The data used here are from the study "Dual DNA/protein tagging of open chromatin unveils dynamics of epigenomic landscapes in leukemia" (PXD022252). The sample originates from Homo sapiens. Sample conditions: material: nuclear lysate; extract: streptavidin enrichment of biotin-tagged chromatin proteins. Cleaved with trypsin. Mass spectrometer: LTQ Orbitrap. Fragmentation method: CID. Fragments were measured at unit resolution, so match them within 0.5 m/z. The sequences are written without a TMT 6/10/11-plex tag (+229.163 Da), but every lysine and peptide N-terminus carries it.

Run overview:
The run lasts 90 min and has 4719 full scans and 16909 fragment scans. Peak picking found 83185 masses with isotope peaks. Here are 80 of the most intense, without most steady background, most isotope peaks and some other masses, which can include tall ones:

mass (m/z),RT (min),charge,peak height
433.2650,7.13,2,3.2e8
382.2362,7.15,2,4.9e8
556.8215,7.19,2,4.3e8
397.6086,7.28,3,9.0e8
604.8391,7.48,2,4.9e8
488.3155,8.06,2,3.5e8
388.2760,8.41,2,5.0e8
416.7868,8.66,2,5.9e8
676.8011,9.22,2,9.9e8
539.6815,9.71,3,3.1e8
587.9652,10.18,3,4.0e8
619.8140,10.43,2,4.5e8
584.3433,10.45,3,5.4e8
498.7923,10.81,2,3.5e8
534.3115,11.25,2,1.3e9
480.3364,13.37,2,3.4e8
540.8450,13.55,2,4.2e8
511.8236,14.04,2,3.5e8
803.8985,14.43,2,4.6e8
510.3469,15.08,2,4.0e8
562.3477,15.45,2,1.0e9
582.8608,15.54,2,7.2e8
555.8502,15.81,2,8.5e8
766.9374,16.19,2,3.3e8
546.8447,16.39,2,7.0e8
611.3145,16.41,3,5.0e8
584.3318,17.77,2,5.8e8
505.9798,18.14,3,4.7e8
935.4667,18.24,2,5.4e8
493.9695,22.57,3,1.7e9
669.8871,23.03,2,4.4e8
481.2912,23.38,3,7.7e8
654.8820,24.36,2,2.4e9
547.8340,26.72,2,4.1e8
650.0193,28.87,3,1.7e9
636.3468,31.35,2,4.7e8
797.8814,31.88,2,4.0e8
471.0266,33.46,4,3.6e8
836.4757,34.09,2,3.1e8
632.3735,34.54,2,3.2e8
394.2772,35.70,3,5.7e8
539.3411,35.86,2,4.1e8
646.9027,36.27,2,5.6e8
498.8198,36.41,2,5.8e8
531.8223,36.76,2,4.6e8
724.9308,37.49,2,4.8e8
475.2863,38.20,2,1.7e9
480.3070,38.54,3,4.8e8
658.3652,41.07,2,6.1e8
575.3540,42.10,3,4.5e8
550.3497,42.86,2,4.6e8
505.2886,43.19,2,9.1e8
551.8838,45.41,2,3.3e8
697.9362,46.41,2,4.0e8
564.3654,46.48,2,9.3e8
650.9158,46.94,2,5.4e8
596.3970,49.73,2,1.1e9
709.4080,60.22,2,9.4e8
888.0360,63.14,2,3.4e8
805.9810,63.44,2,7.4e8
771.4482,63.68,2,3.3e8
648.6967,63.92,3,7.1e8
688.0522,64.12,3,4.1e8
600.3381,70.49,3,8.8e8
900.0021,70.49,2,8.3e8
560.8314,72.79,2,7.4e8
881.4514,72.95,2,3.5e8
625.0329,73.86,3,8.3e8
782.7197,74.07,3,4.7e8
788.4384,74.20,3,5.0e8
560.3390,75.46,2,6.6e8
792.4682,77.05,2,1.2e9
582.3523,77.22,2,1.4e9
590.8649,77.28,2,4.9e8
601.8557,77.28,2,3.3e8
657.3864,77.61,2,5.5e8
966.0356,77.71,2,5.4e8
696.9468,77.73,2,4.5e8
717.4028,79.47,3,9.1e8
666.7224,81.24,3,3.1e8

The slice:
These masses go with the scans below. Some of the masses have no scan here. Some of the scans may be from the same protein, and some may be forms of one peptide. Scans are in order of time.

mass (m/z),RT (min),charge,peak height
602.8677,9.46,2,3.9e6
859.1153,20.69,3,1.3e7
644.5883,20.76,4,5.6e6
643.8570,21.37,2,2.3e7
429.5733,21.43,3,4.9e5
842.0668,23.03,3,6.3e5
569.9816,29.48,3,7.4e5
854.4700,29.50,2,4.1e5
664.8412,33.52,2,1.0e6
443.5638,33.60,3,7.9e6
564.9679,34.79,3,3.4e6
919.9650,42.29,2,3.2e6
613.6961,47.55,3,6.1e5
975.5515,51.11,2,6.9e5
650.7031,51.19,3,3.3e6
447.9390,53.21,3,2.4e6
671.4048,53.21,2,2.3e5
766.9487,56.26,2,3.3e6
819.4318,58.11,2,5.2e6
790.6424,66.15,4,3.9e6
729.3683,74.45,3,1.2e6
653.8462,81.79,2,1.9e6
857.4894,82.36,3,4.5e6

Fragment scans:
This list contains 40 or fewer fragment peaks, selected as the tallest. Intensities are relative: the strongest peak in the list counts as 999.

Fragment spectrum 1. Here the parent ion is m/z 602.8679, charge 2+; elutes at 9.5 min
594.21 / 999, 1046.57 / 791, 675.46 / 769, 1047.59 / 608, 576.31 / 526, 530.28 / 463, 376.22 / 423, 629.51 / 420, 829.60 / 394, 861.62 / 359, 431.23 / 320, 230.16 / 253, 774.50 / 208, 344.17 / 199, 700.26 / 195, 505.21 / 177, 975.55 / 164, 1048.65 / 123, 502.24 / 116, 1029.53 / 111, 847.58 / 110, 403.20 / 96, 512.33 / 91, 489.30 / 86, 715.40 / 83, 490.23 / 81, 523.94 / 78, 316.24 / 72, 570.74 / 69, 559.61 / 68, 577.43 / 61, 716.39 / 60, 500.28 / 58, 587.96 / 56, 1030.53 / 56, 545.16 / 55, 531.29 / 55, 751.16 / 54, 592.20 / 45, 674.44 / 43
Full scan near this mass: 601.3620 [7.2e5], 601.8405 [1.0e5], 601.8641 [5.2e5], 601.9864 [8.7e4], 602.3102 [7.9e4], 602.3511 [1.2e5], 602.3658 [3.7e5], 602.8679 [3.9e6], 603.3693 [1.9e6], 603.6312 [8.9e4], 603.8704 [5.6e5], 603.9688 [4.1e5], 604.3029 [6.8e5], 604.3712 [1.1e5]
Ranking:
  NSVVAEK, very strong, 99%
From: PWWP domain-containing protein 2A (PWWP2A, Q96N64)
What each peak is:
594.21 / 999 [p-H2O++], 1046.57 / 791 [?], 675.46 / 769 [y4+], 1047.59 / 608 [?], 576.31 / 526 [y3+], 530.28 / 463 [b3+], 376.22 / 423 [y1+], 629.51 / 420 [b4+], 829.60 / 394 [?], 861.62 / 359 [y6+], 431.23 / 320 [b2+], 230.16 / 253 [?], 774.50 / 208 [y5+], 344.17 / 199 [b1+], 700.26 / 195 [b5+], 505.21 / 177 [y2+], 975.55 / 164 [?], 1048.65 / 123 [?], 502.24 / 116 [a3+], 1029.53 / 111 [?], 847.58 / 110 [?], 403.20 / 96 [a2+], 512.33 / 91 [b3-H2O+], 489.30 / 86 [?], 715.40 / 83 [?], 490.23 / 81 [?], 523.94 / 78 [?], 316.24 / 72 [a1+], 570.74 / 69 [?], 559.61 / 68 [?], 577.43 / 61 [y3+ 13C], 716.39 / 60 [?], 500.28 / 58 [?], 587.96 / 56 [?], 1030.53 / 56 [?], 545.16 / 55 [?], 531.29 / 55 [b3+ 13C], 751.16 / 54 [?], 592.20 / 45 [?], 674.44 / 43 [?]

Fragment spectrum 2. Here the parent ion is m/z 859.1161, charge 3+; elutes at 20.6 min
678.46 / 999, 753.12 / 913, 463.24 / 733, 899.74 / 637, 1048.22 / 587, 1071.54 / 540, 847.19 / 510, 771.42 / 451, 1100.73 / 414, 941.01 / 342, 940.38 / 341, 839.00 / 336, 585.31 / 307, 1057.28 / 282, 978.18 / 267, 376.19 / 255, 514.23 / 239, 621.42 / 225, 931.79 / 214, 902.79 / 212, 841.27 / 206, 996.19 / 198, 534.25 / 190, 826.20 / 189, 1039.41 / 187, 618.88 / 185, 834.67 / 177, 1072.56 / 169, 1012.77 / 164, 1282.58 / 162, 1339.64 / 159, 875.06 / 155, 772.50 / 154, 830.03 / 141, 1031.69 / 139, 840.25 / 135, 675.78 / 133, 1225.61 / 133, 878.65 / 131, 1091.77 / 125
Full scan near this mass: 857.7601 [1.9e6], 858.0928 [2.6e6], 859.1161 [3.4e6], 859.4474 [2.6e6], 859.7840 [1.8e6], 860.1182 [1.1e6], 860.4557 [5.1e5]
Ranking:
  NAVASVQN[+0.9840]GPGGGPSSSSIGSASK, strong, 95%
From: THO complex subunit 2 (THOC2, Q8NI27)
What each peak is:
678.46 / 999 [y5+], 753.12 / 913 [y15++], 463.24 / 733 [y2+], 899.74 / 637 [?], 1048.22 / 587 [b22-H2O++], 1071.54 / 540 [b9+], 847.19 / 510 [?], 771.42 / 451 [b6+], 1100.73 / 414 [b23++], 941.01 / 342 [?], 940.38 / 341 [b19-H2O++], 839.00 / 336 [y17++], 585.31 / 307 [b4+], 1057.28 / 282 [b22++], 978.18 / 267 [b20++], 376.19 / 255 [y1+], 514.23 / 239 [b3+], 621.42 / 225 [y4+], 931.79 / 214 [?], 902.79 / 212 [y18++], 841.27 / 206 [?], 996.19 / 198 [y20++], 534.25 / 190 [y3+], 826.20 / 189 [?], 1039.41 / 187 [?], 618.88 / 185 [y11++], 834.67 / 177 [?], 1072.56 / 169 [b9+ 13C], 1012.77 / 164 [?], 1282.58 / 162 [b12+], 1339.64 / 159 [b13+], 875.06 / 155 [?], 772.50 / 154 [b6+ 13C], 830.03 / 141 [y17-H2O++], 1031.69 / 139 [y21++], 840.25 / 135 [?], 675.78 / 133 [y13++], 1225.61 / 133 [b11+], 878.65 / 131 [y7+], 1091.77 / 125 [b23-H2O++]

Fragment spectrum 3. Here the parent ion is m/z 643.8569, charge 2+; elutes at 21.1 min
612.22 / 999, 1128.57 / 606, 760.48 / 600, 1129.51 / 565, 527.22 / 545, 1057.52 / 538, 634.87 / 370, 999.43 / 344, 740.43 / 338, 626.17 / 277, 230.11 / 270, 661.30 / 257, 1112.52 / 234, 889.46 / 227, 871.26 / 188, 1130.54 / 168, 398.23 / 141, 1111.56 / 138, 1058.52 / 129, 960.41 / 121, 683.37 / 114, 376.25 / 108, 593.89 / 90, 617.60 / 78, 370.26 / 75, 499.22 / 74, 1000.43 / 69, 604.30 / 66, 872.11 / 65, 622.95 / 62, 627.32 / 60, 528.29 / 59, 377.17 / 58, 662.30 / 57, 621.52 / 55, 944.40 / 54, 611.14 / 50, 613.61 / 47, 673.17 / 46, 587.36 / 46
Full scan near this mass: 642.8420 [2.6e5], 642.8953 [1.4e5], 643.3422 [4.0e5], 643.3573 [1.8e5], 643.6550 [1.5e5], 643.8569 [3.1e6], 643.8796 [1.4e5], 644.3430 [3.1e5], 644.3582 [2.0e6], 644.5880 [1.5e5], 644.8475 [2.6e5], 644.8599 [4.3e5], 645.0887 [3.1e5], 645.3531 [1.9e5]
Ranking:
  PAEVGGMQLR, very strong, 99%
From: Deoxyuridine 5'-triphosphate nucleotidohydrolase, mitochondrial (DUT, P33316)
What each peak is:
612.22 / 999 [?], 1128.57 / 606 [?], 760.48 / 600 [y7+], 1129.51 / 565 [?], 527.22 / 545 [b3+], 1057.52 / 538 [?], 634.87 / 370 [p-H2O++], 999.43 / 344 [b8+], 740.43 / 338 [b6+], 626.17 / 277 [b4+], 230.11 / 270 [?], 661.30 / 257 [y6+], 1112.52 / 234 [b9+], 889.46 / 227 [y8+], 871.26 / 188 [b7+], 1130.54 / 168 [?], 398.23 / 141 [b2+], 1111.56 / 138 [?], 1058.52 / 129 [?], 960.41 / 121 [y9+], 683.37 / 114 [b5+], 376.25 / 108 [?], 593.89 / 90 [?], 617.60 / 78 [?], 370.26 / 75 [a2+], 499.22 / 74 [a3+], 1000.43 / 69 [b8+ 13C], 604.30 / 66 [y5+], 872.11 / 65 [b7+ 13C], 622.95 / 62 [?], 627.32 / 60 [b4+ 13C], 528.29 / 59 [b3+ 13C], 377.17 / 58 [?], 662.30 / 57 [y6+ 13C], 621.52 / 55 [?], 944.40 / 54 [?], 611.14 / 50 [?], 613.61 / 47 [?], 673.17 / 46 [?], 587.36 / 46 [y5-NH3+]

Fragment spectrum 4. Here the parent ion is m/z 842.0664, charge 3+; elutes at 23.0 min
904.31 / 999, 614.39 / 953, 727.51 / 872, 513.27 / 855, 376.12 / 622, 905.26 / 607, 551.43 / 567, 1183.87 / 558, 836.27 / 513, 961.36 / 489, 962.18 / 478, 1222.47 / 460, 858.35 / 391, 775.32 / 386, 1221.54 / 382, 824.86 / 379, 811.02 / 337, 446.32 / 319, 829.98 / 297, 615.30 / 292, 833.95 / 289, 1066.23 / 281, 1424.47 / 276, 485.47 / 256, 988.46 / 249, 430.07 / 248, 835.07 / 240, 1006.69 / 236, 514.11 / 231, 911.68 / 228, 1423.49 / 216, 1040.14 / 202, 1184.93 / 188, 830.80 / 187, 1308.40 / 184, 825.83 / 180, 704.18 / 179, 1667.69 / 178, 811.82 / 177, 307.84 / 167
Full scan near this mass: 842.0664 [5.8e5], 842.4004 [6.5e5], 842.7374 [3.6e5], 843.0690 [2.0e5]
Ranking:
  TDEEAEGPYSDNEMLTHK, very strong, 99%
From: Receptor expression-enhancing protein 3 (REEP3, Q6NUK4)
What each peak is:
904.31 / 999 [b6+], 614.39 / 953 [y3+], 727.51 / 872 [y4+], 513.27 / 855 [y2+], 376.12 / 622 [y1+], 905.26 / 607 [b6+ 13C], 551.43 / 567 [y7++], 1183.87 / 558 [?], 836.27 / 513 [p-H2O+++], 961.36 / 489 [b7+], 962.18 / 478 [?], 1222.47 / 460 [?], 858.35 / 391 [y5+], 775.32 / 386 [b5+], 1221.54 / 382 [b9+], 824.86 / 379 [b13-H2O++], 811.02 / 337 [y12++], 446.32 / 319 [b2+], 829.98 / 297 [?], 615.30 / 292 [y3+ 13C], 833.95 / 289 [b13++], 1066.23 / 281 [?], 1424.47 / 276 [?], 485.47 / 256 [?], 988.46 / 249 [?], 430.07 / 248 [y5++], 835.07 / 240 [?], 1006.69 / 236 [b16++], 514.11 / 231 [y2+ 13C], 911.68 / 228 [?], 1423.49 / 216 [b11+], 1040.14 / 202 [y16++], 1184.93 / 188 [?], 830.80 / 187 [?], 1308.40 / 184 [b10+], 825.83 / 180 [?], 704.18 / 179 [b4+], 1667.69 / 178 [?], 811.82 / 177 [?], 307.84 / 167 [y3++]

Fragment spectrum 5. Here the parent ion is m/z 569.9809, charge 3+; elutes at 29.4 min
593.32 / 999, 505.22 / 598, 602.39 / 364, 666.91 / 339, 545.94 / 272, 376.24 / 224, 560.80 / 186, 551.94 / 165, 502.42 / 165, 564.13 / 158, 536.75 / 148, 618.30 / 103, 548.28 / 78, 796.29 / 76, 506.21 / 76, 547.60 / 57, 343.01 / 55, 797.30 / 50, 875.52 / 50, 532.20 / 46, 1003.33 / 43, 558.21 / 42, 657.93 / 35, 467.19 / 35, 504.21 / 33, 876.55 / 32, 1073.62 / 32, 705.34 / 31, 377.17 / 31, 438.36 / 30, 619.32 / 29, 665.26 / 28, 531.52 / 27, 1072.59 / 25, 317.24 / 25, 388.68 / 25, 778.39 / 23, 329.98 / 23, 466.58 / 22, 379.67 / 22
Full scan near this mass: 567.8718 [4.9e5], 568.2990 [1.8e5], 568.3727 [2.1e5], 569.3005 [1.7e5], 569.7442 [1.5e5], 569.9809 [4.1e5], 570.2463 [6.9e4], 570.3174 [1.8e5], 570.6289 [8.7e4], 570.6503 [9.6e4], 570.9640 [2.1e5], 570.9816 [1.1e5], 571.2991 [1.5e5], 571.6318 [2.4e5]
Ranking:
  QEMTGVGASLEK, very strong, 99%
From: Ecto-NOX disulfide-thiol exchanger 2 (ENOX2, Q16206)
What each peak is:
593.32 / 999 [b10-H2O++], 505.22 / 598 [y2+], 602.39 / 364 [b10++], 666.91 / 339 [b11++], 545.94 / 272 [y9++ or b9++], 376.24 / 224 [y1+], 560.80 / 186 [?], 551.94 / 165 [?], 502.42 / 165 [b8++], 564.13 / 158 [p-H2O+++], 536.75 / 148 [b9-H2O++ or y9-H2O++], 618.30 / 103 [y3+ or b3+], 548.28 / 78 [?], 796.29 / 76 [?], 506.21 / 76 [y2+ 13C], 547.60 / 57 [?], 343.01 / 55 [?], 797.30 / 50 [?], 875.52 / 50 [b6+], 532.20 / 46 [?], 1003.33 / 43 [b8+], 558.21 / 42 [?], 657.93 / 35 [?], 467.19 / 35 [?], 504.21 / 33 [?], 876.55 / 32 [b6+ 13C], 1073.62 / 32 [?], 705.34 / 31 [y4+], 377.17 / 31 [y1+ 13C], 438.36 / 30 [b6++], 619.32 / 29 [?], 665.26 / 28 [?], 531.52 / 27 [?], 1072.59 / 25 [?], 317.24 / 25 [?], 388.68 / 25 [?], 778.39 / 23 [?], 329.98 / 23 [?], 466.58 / 22 [?], 379.67 / 22 [?]

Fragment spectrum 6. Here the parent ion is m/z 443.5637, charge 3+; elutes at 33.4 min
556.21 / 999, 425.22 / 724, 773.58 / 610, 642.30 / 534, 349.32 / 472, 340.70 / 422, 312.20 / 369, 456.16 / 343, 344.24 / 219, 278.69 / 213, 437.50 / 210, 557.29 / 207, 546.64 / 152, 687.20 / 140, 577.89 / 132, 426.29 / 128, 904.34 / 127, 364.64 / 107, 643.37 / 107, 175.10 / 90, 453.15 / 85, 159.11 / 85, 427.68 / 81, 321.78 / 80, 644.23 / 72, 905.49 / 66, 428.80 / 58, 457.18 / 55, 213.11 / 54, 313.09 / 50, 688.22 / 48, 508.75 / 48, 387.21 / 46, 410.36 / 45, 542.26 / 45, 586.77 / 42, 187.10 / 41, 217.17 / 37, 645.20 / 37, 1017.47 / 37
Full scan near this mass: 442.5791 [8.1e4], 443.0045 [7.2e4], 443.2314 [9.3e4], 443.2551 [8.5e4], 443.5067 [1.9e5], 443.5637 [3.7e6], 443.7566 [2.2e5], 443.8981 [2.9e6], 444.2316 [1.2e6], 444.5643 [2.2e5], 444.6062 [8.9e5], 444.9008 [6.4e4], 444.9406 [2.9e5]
Ranking:
  PEWMMIHR, very strong, 99%
From: Chromodomain-helicase-DNA-binding protein 4 (CHD4, Q14839) (or a close relative)
What each peak is:
556.21 / 999 [y4+], 425.22 / 724 [y3+], 773.58 / 610 [b4+], 642.30 / 534 [b3+], 349.32 / 472 [?], 340.70 / 422 [?], 312.20 / 369 [y2+], 456.16 / 343 [b2+], 344.24 / 219 [y5++], 278.69 / 213 [y4++], 437.50 / 210 [?], 557.29 / 207 [y4+ 13C], 546.64 / 152 [?], 687.20 / 140 [y5+], 577.89 / 132 [b7++], 426.29 / 128 [y3+ 13C], 904.34 / 127 [b5+], 364.64 / 107 [?], 643.37 / 107 [b3+ 13C], 175.10 / 90 [y1+], 453.15 / 85 [b5++], 159.11 / 85 [imm. W], 427.68 / 81 [?], 321.78 / 80 [b3++], 644.23 / 72 [?], 905.49 / 66 [b5+ 13C], 428.80 / 58 [?], 457.18 / 55 [b2+ 13C], 213.11 / 54 [y3++], 313.09 / 50 [?], 688.22 / 48 [y5+ 13C], 508.75 / 48 [?], 387.21 / 46 [b4++], 410.36 / 45 [?], 542.26 / 45 [?], 586.77 / 42 [?], 187.10 / 41 [?], 217.17 / 37 [?], 645.20 / 37 [?], 1017.47 / 37 [b6+]

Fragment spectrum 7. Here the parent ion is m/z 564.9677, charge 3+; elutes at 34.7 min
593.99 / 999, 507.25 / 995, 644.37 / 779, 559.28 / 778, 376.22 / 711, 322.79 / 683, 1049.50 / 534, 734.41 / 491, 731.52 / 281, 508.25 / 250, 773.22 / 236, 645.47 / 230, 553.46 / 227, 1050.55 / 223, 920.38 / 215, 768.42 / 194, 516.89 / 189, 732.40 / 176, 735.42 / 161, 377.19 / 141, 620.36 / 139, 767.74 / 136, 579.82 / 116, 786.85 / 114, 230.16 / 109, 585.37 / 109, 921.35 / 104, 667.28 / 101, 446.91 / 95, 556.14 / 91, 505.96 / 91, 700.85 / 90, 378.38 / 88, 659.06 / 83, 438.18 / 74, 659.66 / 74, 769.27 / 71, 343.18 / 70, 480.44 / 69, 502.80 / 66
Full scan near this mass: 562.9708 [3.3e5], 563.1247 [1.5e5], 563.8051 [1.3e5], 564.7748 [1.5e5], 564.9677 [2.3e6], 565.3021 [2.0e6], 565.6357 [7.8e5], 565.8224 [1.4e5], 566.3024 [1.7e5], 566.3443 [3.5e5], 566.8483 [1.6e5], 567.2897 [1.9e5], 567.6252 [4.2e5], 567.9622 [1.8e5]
Ranking:
  LYNNWEHMK, very strong, 99%
From: Mitochondrial import inner membrane translocase subunit Tim23 (TIMM23, O14925)
What each peak is:
593.99 / 999 [b7++], 507.25 / 995 [y2+], 644.37 / 779 [y3+], 559.28 / 778 [p-H2O+++], 376.22 / 711 [y1+], 322.79 / 683 [y3++], 1049.50 / 534 [b6+], 734.41 / 491 [b4+], 731.52 / 281 [?], 508.25 / 250 [y2+ 13C], 773.22 / 236 [?], 645.47 / 230 [y3+ 13C], 553.46 / 227 [?], 1050.55 / 223 [b6+ 13C], 920.38 / 215 [b5+], 768.42 / 194 [?], 516.89 / 189 [?], 732.40 / 176 [?], 735.42 / 161 [b4+ 13C], 377.19 / 141 [y1+ 13C], 620.36 / 139 [b3+], 767.74 / 136 [?], 579.82 / 116 [?], 786.85 / 114 [?], 230.16 / 109 [?], 585.37 / 109 [?], 921.35 / 104 [b5+ 13C], 667.28 / 101 [y8-NH3++ or y8-H2O++], 446.91 / 95 [?], 556.14 / 91 [?], 505.96 / 91 [?], 700.85 / 90 [?], 378.38 / 88 [?], 659.06 / 83 [?], 438.18 / 74 [?], 659.66 / 74 [b8++], 769.27 / 71 [?], 343.18 / 70 [b1+], 480.44 / 69 [y5++], 502.80 / 66 [?]

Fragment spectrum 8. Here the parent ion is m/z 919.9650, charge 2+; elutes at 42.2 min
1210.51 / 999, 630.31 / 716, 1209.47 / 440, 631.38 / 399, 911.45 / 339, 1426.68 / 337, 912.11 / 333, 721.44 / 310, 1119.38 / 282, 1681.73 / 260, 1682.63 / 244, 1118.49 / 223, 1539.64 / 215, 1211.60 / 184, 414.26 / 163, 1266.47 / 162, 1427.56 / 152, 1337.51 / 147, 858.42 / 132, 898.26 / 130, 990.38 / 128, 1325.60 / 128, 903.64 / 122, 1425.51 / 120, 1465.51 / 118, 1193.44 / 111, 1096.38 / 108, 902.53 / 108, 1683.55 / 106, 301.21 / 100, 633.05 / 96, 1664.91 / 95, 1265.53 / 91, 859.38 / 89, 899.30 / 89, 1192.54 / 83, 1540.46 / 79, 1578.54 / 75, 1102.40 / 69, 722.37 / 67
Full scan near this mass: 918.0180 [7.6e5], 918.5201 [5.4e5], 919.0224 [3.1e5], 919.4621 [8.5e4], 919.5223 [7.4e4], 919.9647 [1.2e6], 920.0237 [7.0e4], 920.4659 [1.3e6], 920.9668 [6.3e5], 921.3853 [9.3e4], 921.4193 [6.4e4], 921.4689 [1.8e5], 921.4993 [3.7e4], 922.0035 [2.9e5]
Ranking:
  ALTDNNMEFAQISR, very strong, 99%
From: E3 ubiquitin-protein ligase SHPRH (SHPRH, Q149N8)
What each peak is:
1210.51 / 999 [?], 630.31 / 716 [b4+], 1209.47 / 440 [y10+], 631.38 / 399 [?], 911.45 / 339 [?], 1426.68 / 337 [?], 912.11 / 333 [?], 721.44 / 310 [y6+], 1119.38 / 282 [?], 1681.73 / 260 [?], 1682.63 / 244 [?], 1118.49 / 223 [b8+], 1539.64 / 215 [?], 1211.60 / 184 [?], 414.26 / 163 [b2+], 1266.47 / 162 [?], 1427.56 / 152 [?], 1337.51 / 147 [?], 858.42 / 132 [b6+], 898.26 / 130 [?], 990.38 / 128 [?], 1325.60 / 128 [?], 903.64 / 122 [?], 1425.51 / 120 [y12+], 1465.51 / 118 [?], 1193.44 / 111 [?], 1096.38 / 108 [?], 902.53 / 108 [?], 1683.55 / 106 [?], 301.21 / 100 [b1+], 633.05 / 96 [?], 1664.91 / 95 [b13+], 1265.53 / 91 [b9+], 859.38 / 89 [b6+ 13C], 899.30 / 89 [?], 1192.54 / 83 [y10-NH3+], 1540.46 / 79 [?], 1578.54 / 75 [?], 1102.40 / 69 [?], 722.37 / 67 [y6+ 13C]

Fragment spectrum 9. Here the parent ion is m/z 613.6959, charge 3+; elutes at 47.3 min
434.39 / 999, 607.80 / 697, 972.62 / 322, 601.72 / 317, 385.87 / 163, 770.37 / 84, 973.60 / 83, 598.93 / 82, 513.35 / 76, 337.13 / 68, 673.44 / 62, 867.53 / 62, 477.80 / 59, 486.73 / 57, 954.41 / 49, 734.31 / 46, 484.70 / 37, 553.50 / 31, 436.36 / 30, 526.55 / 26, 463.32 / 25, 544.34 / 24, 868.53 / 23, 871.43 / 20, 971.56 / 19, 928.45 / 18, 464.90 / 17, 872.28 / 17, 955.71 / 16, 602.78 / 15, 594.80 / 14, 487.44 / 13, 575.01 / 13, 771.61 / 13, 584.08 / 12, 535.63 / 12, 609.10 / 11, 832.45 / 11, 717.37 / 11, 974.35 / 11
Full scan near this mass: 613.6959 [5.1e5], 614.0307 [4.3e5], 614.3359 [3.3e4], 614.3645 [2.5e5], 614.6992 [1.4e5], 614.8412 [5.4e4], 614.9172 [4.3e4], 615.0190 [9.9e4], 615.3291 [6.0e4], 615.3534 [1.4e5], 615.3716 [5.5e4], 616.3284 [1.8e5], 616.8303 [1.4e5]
Ranking:
  LYIN[+0.9840]HTPPPLSK, strong, 90%
From: THO complex subunit 2 (THOC2, Q8NI27)
What each peak is:
434.39 / 999 [y6++], 607.80 / 697 [p-H2O+++], 972.62 / 322 [b6+], 601.72 / 317 [?], 385.87 / 163 [y5++], 770.37 / 84 [y5+], 973.60 / 83 [b6+ 13C], 598.93 / 82 [?], 513.35 / 76 [?], 337.13 / 68 [y4++], 673.44 / 62 [y4+], 867.53 / 62 [y6+], 477.80 / 59 [b6-H2O++], 486.73 / 57 [b6++], 954.41 / 49 [b6-H2O+], 734.31 / 46 [b4+], 484.70 / 37 [y7++], 553.50 / 31 [y8++], 436.36 / 30 [b5++], 526.55 / 26 [?], 463.32 / 25 [y2+], 544.34 / 24 [y8-H2O++], 868.53 / 23 [y6+ 13C], 871.43 / 20 [?], 971.56 / 19 [?], 928.45 / 18 [?], 464.90 / 17 [?], 872.28 / 17 [?], 955.71 / 16 [?], 602.78 / 15 [?], 594.80 / 14 [?], 487.44 / 13 [?], 575.01 / 13 [?], 771.61 / 13 [?], 584.08 / 12 [?], 535.63 / 12 [?], 609.10 / 11 [?], 832.45 / 11 [?], 717.37 / 11 [?], 974.35 / 11 [?]

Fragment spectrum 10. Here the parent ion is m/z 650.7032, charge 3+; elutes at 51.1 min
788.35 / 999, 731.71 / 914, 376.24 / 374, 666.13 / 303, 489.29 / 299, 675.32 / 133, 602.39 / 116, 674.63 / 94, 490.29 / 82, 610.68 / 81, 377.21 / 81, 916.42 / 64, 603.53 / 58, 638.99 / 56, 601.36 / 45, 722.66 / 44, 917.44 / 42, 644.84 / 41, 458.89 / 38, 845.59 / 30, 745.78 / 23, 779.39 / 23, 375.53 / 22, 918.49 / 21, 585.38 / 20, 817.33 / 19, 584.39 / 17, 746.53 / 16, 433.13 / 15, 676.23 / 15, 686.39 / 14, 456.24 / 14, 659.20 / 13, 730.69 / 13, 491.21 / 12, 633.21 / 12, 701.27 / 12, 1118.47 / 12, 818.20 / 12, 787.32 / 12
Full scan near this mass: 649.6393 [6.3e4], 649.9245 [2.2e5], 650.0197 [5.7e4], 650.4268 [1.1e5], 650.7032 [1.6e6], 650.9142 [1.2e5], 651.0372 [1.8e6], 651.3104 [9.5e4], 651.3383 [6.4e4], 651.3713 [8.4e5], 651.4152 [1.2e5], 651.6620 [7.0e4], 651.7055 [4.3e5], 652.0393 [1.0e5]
Ranking:
  QQVTMVSDTEILK, very strong, 99%
From: Constitutive coactivator of peroxisome proliferator-activated receptor gamma (FAM120B, Q96EK7)
What each peak is:
788.35 / 999 [b12++], 731.71 / 914 [b11++], 376.24 / 374 [y1+], 666.13 / 303 [b10-H2O++], 489.29 / 299 [y2+], 675.32 / 133 [b10++], 602.39 / 116 [y3+], 674.63 / 94 [?], 490.29 / 82 [y2+ 13C], 610.68 / 81 [b9++], 377.21 / 81 [y1+ 13C], 916.42 / 64 [b6+], 603.53 / 58 [y3+ 13C], 638.99 / 56 [?], 601.36 / 45 [b9-H2O++], 722.66 / 44 [?], 917.44 / 42 [b6+ 13C], 644.84 / 41 [p-H2O+++], 458.89 / 38 [b6++], 845.59 / 30 [?], 745.78 / 23 [?], 779.39 / 23 [?], 375.53 / 22 [?], 918.49 / 21 [?], 585.38 / 20 [?], 817.33 / 19 [?], 584.39 / 17 [?], 746.53 / 16 [?], 433.13 / 15 [?], 676.23 / 15 [?], 686.39 / 14 [b4+], 456.24 / 14 [?], 659.20 / 13 [?], 730.69 / 13 [?], 491.21 / 12 [?], 633.21 / 12 [?], 701.27 / 12 [?], 1118.47 / 12 [?], 818.20 / 12 [?], 787.32 / 12 [?]

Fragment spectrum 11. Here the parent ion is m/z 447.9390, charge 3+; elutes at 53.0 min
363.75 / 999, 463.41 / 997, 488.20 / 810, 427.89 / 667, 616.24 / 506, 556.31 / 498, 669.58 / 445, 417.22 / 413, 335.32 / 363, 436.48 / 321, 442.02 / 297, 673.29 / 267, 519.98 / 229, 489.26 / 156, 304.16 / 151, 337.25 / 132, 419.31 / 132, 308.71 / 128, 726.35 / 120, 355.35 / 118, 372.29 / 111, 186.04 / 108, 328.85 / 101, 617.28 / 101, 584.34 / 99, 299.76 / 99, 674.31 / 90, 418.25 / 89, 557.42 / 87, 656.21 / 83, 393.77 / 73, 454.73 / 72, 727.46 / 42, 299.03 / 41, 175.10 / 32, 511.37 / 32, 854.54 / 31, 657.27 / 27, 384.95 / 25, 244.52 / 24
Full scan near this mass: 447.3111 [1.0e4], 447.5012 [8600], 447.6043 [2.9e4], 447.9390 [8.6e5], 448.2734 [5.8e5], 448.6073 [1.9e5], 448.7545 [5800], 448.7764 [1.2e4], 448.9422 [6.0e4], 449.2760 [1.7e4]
Ranking:
  VLNLGQALER, very strong, 99%
From: THO complex subunit 2 (THOC2, Q8NI27)
What each peak is:
363.75 / 999 [b5++], 463.41 / 997 [b7++], 488.20 / 810 [y4+], 427.89 / 667 [b6++], 616.24 / 506 [y5+], 556.31 / 498 [b3+], 669.58 / 445 [?], 417.22 / 413 [y3+], 335.32 / 363 [b4++], 436.48 / 321 [?], 442.02 / 297 [?], 673.29 / 267 [y6+], 519.98 / 229 [b8++], 489.26 / 156 [y4+ 13C], 304.16 / 151 [y2+], 337.25 / 132 [y6++], 419.31 / 132 [?], 308.71 / 128 [y5++], 726.35 / 120 [b5+], 355.35 / 118 [?], 372.29 / 111 [?], 186.04 / 108 [?], 328.85 / 101 [?], 617.28 / 101 [y5+ 13C], 584.34 / 99 [b9++], 299.76 / 99 [y5-H2O++], 674.31 / 90 [y6+ 13C], 418.25 / 89 [y3+ 13C], 557.42 / 87 [b3+ 13C], 656.21 / 83 [?], 393.77 / 73 [y7++], 454.73 / 72 [?], 727.46 / 42 [b5+ 13C], 299.03 / 41 [?], 175.10 / 32 [y1+], 511.37 / 32 [?], 854.54 / 31 [b6+], 657.27 / 27 [?], 384.95 / 25 [?], 244.52 / 24 [y4++]

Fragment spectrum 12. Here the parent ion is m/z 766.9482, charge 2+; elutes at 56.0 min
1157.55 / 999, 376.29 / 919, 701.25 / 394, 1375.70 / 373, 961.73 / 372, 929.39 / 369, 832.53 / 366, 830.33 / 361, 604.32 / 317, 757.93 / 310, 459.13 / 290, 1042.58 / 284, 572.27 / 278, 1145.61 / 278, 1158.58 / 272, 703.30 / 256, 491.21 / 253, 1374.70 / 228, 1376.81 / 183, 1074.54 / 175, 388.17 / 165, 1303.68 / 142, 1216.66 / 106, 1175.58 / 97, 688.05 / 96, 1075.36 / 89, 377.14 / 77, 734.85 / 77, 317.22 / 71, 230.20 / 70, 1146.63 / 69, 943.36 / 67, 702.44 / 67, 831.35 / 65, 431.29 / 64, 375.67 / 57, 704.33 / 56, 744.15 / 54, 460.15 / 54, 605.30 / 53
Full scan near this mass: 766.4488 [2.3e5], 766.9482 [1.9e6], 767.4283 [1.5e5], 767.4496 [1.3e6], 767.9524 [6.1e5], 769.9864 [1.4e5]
Ranking:
  SAALEEVLDK, very strong, 99%
From: Exportin-4 (XPO4, Q9C0E2)
What each peak is:
1157.55 / 999 [b9+], 376.29 / 919 [y1+], 701.25 / 394 [b5+], 1375.70 / 373 [?], 961.73 / 372 [?], 929.39 / 369 [b7+], 832.53 / 366 [y5+], 830.33 / 361 [b6+], 604.32 / 317 [y3+], 757.93 / 310 [p-H2O++], 459.13 / 290 [b3+], 1042.58 / 284 [b8+], 572.27 / 278 [b4+], 1145.61 / 278 [y8+], 1158.58 / 272 [b9+ 13C], 703.30 / 256 [y4+], 491.21 / 253 [y2+], 1374.70 / 228 [?], 1376.81 / 183 [?], 1074.54 / 175 [y7+], 388.17 / 165 [b2+], 1303.68 / 142 [?], 1216.66 / 106 [y9+], 1175.58 / 97 [?], 688.05 / 96 [?], 1075.36 / 89 [y7+ 13C], 377.14 / 77 [y1+ 13C], 734.85 / 77 [?], 317.22 / 71 [b1+], 230.20 / 70 [?], 1146.63 / 69 [y8+ 13C], 943.36 / 67 [y6-H2O+], 702.44 / 67 [b5+ 13C], 831.35 / 65 [b6+ 13C], 431.29 / 64 [a3+], 375.67 / 57 [?], 704.33 / 56 [y4+ 13C], 744.15 / 54 [?], 460.15 / 54 [b3+ 13C], 605.30 / 53 [y3+ 13C]

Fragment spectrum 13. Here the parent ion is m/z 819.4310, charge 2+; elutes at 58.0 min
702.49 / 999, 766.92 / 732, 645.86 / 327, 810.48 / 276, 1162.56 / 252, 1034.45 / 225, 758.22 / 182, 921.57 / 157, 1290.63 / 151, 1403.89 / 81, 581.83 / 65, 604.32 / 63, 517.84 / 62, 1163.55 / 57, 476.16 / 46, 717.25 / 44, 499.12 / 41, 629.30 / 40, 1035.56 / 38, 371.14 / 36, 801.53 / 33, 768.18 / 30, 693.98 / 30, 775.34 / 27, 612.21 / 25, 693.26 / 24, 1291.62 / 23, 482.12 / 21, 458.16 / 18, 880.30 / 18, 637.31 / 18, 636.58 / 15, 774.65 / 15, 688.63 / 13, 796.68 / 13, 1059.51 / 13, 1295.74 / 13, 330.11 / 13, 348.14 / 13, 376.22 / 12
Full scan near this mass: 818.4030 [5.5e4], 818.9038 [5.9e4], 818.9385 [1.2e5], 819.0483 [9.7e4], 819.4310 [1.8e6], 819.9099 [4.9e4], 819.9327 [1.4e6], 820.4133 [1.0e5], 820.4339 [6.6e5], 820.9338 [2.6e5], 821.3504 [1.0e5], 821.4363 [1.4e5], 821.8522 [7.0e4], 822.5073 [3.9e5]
Ranking:
  LGTQEYLQQLES, very strong, 99%
From: Enhancer of mRNA-decapping protein 4 (EDC4, Q6P2E9)
What each peak is:
702.49 / 999 [?], 766.92 / 732 [?], 645.86 / 327 [?], 810.48 / 276 [p-H2O++], 1162.56 / 252 [b8+], 1034.45 / 225 [b7+], 758.22 / 182 [b5+], 921.57 / 157 [b6+], 1290.63 / 151 [b9+], 1403.89 / 81 [b10+], 581.83 / 65 [?], 604.32 / 63 [y5+], 517.84 / 62 [?], 1163.55 / 57 [b8+ 13C], 476.16 / 46 [y4+], 717.25 / 44 [y6+], 499.12 / 41 [?], 629.30 / 40 [b4+], 1035.56 / 38 [b7+ 13C], 371.14 / 36 [?], 801.53 / 33 [?], 768.18 / 30 [?], 693.98 / 30 [?], 775.34 / 27 [?], 612.21 / 25 [b4-NH3+], 693.26 / 24 [?], 1291.62 / 23 [b9+ 13C], 482.12 / 21 [?], 458.16 / 18 [?], 880.30 / 18 [?], 637.31 / 18 [?], 636.58 / 15 [?], 774.65 / 15 [?], 688.63 / 13 [?], 796.68 / 13 [?], 1059.51 / 13 [?], 1295.74 / 13 [?], 330.11 / 13 [?], 348.14 / 13 [y3+], 376.22 / 12 [?]

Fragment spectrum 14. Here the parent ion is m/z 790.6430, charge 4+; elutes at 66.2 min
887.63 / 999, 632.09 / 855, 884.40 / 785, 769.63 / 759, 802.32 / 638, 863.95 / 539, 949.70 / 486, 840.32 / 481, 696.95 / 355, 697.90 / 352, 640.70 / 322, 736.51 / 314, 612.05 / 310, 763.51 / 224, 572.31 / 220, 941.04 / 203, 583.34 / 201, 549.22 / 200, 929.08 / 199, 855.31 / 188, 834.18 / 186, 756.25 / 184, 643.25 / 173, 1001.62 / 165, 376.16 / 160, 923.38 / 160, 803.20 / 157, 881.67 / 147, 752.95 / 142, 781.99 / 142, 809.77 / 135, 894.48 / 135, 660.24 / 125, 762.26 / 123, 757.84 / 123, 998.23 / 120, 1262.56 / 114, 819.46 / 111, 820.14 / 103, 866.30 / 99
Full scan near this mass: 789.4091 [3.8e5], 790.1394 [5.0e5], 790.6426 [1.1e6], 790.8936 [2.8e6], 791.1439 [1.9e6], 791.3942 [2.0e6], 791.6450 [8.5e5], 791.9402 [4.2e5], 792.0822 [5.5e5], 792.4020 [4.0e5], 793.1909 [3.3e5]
Ranking:
  IGDWQHAQNIMDQMPPYYAASHK, strong, 90%
From: THO complex subunit 2 (THOC2, Q8NI27)
What each peak is:
887.63 / 999 [?], 632.09 / 855 [y9++], 884.40 / 785 [y13++ or b13++], 769.63 / 759 [?], 802.32 / 638 [?], 863.95 / 539 [?], 949.70 / 486 [b14++], 840.32 / 481 [?], 696.95 / 355 [b10++], 697.90 / 352 [?], 640.70 / 322 [b9++], 736.51 / 314 [?], 612.05 / 310 [?], 763.51 / 224 [?], 572.31 / 220 [?], 941.04 / 203 [?], 583.34 / 201 [?], 549.22 / 200 [?], 929.08 / 199 [b22+++], 855.31 / 188 [?], 834.18 / 186 [?], 756.25 / 184 [?], 643.25 / 173 [?], 1001.62 / 165 [?], 376.16 / 160 [y1+], 923.38 / 160 [?], 803.20 / 157 [?], 881.67 / 147 [?], 752.95 / 142 [?], 781.99 / 142 [?], 809.77 / 135 [?], 894.48 / 135 [?], 660.24 / 125 [?], 762.26 / 123 [b11++], 757.84 / 123 [?], 998.23 / 120 [y15++ or b15++], 1262.56 / 114 [y9+ or b9-NH3+], 819.46 / 111 [?], 820.14 / 103 [b12++], 866.30 / 99 [?]

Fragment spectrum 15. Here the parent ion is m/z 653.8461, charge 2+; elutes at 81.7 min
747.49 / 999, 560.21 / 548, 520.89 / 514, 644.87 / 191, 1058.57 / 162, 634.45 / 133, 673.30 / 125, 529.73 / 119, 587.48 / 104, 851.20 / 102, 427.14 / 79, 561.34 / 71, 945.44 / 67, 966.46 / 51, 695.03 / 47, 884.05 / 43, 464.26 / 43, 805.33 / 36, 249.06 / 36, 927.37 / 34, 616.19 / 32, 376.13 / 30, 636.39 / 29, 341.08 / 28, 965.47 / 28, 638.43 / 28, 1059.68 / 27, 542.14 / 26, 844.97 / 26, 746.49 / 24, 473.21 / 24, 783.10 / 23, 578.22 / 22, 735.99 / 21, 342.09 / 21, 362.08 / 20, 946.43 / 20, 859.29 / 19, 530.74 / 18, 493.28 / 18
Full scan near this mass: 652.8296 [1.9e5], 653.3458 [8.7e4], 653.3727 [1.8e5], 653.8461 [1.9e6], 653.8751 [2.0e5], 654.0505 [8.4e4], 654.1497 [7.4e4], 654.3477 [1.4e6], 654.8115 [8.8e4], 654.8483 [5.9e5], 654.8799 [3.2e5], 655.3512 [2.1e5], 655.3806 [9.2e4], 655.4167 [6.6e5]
Ranking:
  AFWLPTIDD, very strong, 99%
From: WD repeat-containing protein 82 (WDR82, Q6UXN9)
What each peak is:
747.49 / 999 [b4+], 560.21 / 548 [y5+], 520.89 / 514 [?], 644.87 / 191 [p-H2O++], 1058.57 / 162 [b7+], 634.45 / 133 [b3+], 673.30 / 125 [y6+], 529.73 / 119 [?], 587.48 / 104 [?], 851.20 / 102 [?], 427.14 / 79 [?], 561.34 / 71 [y5+ 13C], 945.44 / 67 [b6+], 966.46 / 51 [?], 695.03 / 47 [?], 884.05 / 43 [?], 464.26 / 43 [?], 805.33 / 36 [?], 249.06 / 36 [y2+], 927.37 / 34 [?], 616.19 / 32 [b3-H2O+], 376.13 / 30 [?], 636.39 / 29 [?], 341.08 / 28 [?], 965.47 / 28 [?], 638.43 / 28 [?], 1059.68 / 27 [b7+ 13C], 542.14 / 26 [y5-H2O+], 844.97 / 26 [?], 746.49 / 24 [?], 473.21 / 24 [?], 783.10 / 23 [?], 578.22 / 22 [?], 735.99 / 21 [?], 342.09 / 21 [?], 362.08 / 20 [y3+], 946.43 / 20 [b6+ 13C], 859.29 / 19 [?], 530.74 / 18 [?], 493.28 / 18 [?]

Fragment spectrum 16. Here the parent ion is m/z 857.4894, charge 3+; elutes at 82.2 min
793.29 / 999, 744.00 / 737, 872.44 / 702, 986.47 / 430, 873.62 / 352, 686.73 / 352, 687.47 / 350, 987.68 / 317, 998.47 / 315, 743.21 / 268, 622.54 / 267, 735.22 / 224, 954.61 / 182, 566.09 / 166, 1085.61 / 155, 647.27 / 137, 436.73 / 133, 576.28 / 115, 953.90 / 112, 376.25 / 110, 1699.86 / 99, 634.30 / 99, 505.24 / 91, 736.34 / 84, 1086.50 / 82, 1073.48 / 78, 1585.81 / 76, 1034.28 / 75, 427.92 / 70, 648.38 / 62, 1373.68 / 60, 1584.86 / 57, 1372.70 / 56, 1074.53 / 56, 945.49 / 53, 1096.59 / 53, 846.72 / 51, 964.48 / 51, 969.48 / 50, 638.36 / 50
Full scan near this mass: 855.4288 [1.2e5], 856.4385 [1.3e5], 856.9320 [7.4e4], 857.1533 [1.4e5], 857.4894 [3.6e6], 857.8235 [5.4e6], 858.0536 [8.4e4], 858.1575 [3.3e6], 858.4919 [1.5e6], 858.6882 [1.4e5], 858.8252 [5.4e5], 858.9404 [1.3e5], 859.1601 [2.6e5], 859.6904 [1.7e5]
Ranking:
  SVAFTPLQGLEIVNPQAAEK, very strong, 99%
From: U4/U6 small nuclear ribonucleoprotein Prp31 (PRPF31, Q8WWY3)
What each peak is:
793.29 / 999 [b13++], 744.00 / 737 [?], 872.44 / 702 [y6+], 986.47 / 430 [y7+], 873.62 / 352 [y6+ 13C], 686.73 / 352 [b11++], 687.47 / 350 [?], 987.68 / 317 [?], 998.47 / 315 [b17++], 743.21 / 268 [b12++], 622.54 / 267 [b10++], 735.22 / 224 [b5+], 954.61 / 182 [?], 566.09 / 166 [b9++], 1085.61 / 155 [y8+], 647.27 / 137 [y4+], 436.73 / 133 [y6++], 576.28 / 115 [y3+], 953.90 / 112 [b16-H2O++ or b16-NH3++], 376.25 / 110 [y1+], 1699.86 / 99 [?], 634.30 / 99 [b4+], 505.24 / 91 [y2+], 736.34 / 84 [b5+ 13C], 1086.50 / 82 [y8+ 13C], 1073.48 / 78 [b8+], 1585.81 / 76 [?], 1034.28 / 75 [?], 427.92 / 70 [?], 648.38 / 62 [y4+ 13C], 1373.68 / 60 [b11+ 13C], 1584.86 / 57 [b13+], 1372.70 / 56 [b11+], 1074.53 / 56 [b8+ 13C], 945.49 / 53 [b7+], 1096.59 / 53 [?], 846.72 / 51 [?], 964.48 / 51 [?], 969.48 / 50 [?], 638.36 / 50 [?]

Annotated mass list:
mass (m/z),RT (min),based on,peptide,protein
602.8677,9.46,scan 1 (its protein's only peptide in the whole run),NSVVAEK,PWWP2A (rests on one peptide)
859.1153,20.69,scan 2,NAVASVQN[+0.9840]GPGGGPSSSSIGSASK,THOC2
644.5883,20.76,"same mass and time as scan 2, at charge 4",NAVASVQN[+0.9840]GPGGGPSSSSIGSASK,THOC2
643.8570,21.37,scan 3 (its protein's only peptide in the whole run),PAEVGGMQLR,DUT (rests on one peptide)
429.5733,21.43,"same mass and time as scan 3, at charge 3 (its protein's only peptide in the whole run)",PAEVGGMQLR,DUT (rests on one peptide)
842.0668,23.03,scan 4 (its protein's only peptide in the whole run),TDEEAEGPYSDNEMLTHK,REEP3 (rests on one peptide)
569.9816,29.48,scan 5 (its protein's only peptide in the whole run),QEMTGVGASLEK,ENOX2 (rests on one peptide)
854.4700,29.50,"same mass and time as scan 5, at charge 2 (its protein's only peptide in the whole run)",QEMTGVGASLEK,ENOX2 (rests on one peptide)
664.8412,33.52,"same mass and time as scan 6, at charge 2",PEWMMIHR,CHD4 (or a close relative)
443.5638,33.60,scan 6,PEWMMIHR,CHD4 (or a close relative)
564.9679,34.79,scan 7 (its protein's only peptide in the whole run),LYNNWEHMK,TIMM23 (rests on one peptide)
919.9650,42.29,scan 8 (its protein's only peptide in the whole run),ALTDNNMEFAQISR,SHPRH (rests on one peptide)
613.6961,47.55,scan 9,LYIN[+0.9840]HTPPPLSK,THOC2
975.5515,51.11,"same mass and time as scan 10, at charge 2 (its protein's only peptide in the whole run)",QQVTMVSDTEILK,FAM120B (rests on one peptide)
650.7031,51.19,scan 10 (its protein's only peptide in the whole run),QQVTMVSDTEILK,FAM120B (rests on one peptide)
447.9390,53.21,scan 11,VLNLGQALER,THOC2
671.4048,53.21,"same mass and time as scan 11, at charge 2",VLNLGQALER,THOC2
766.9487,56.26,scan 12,SAALEEVLDK,XPO4
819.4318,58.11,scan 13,LGTQEYLQQLES,EDC4
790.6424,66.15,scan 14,IGDWQHAQNIMDQMPPYYAASHK,THOC2
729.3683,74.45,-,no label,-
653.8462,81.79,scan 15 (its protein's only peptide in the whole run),AFWLPTIDD,WDR82 (rests on one peptide)
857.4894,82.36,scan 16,SVAFTPLQGLEIVNPQAAEK,PRPF31

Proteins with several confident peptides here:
- Scans 2, 9, 11 and 14: 4 peptides of THO complex subunit 2 (THOC2, Q8NI27). These scans cover residues 355-377, 1137-1146, 1195-1218 and 1438-1449 of its 1593 residues.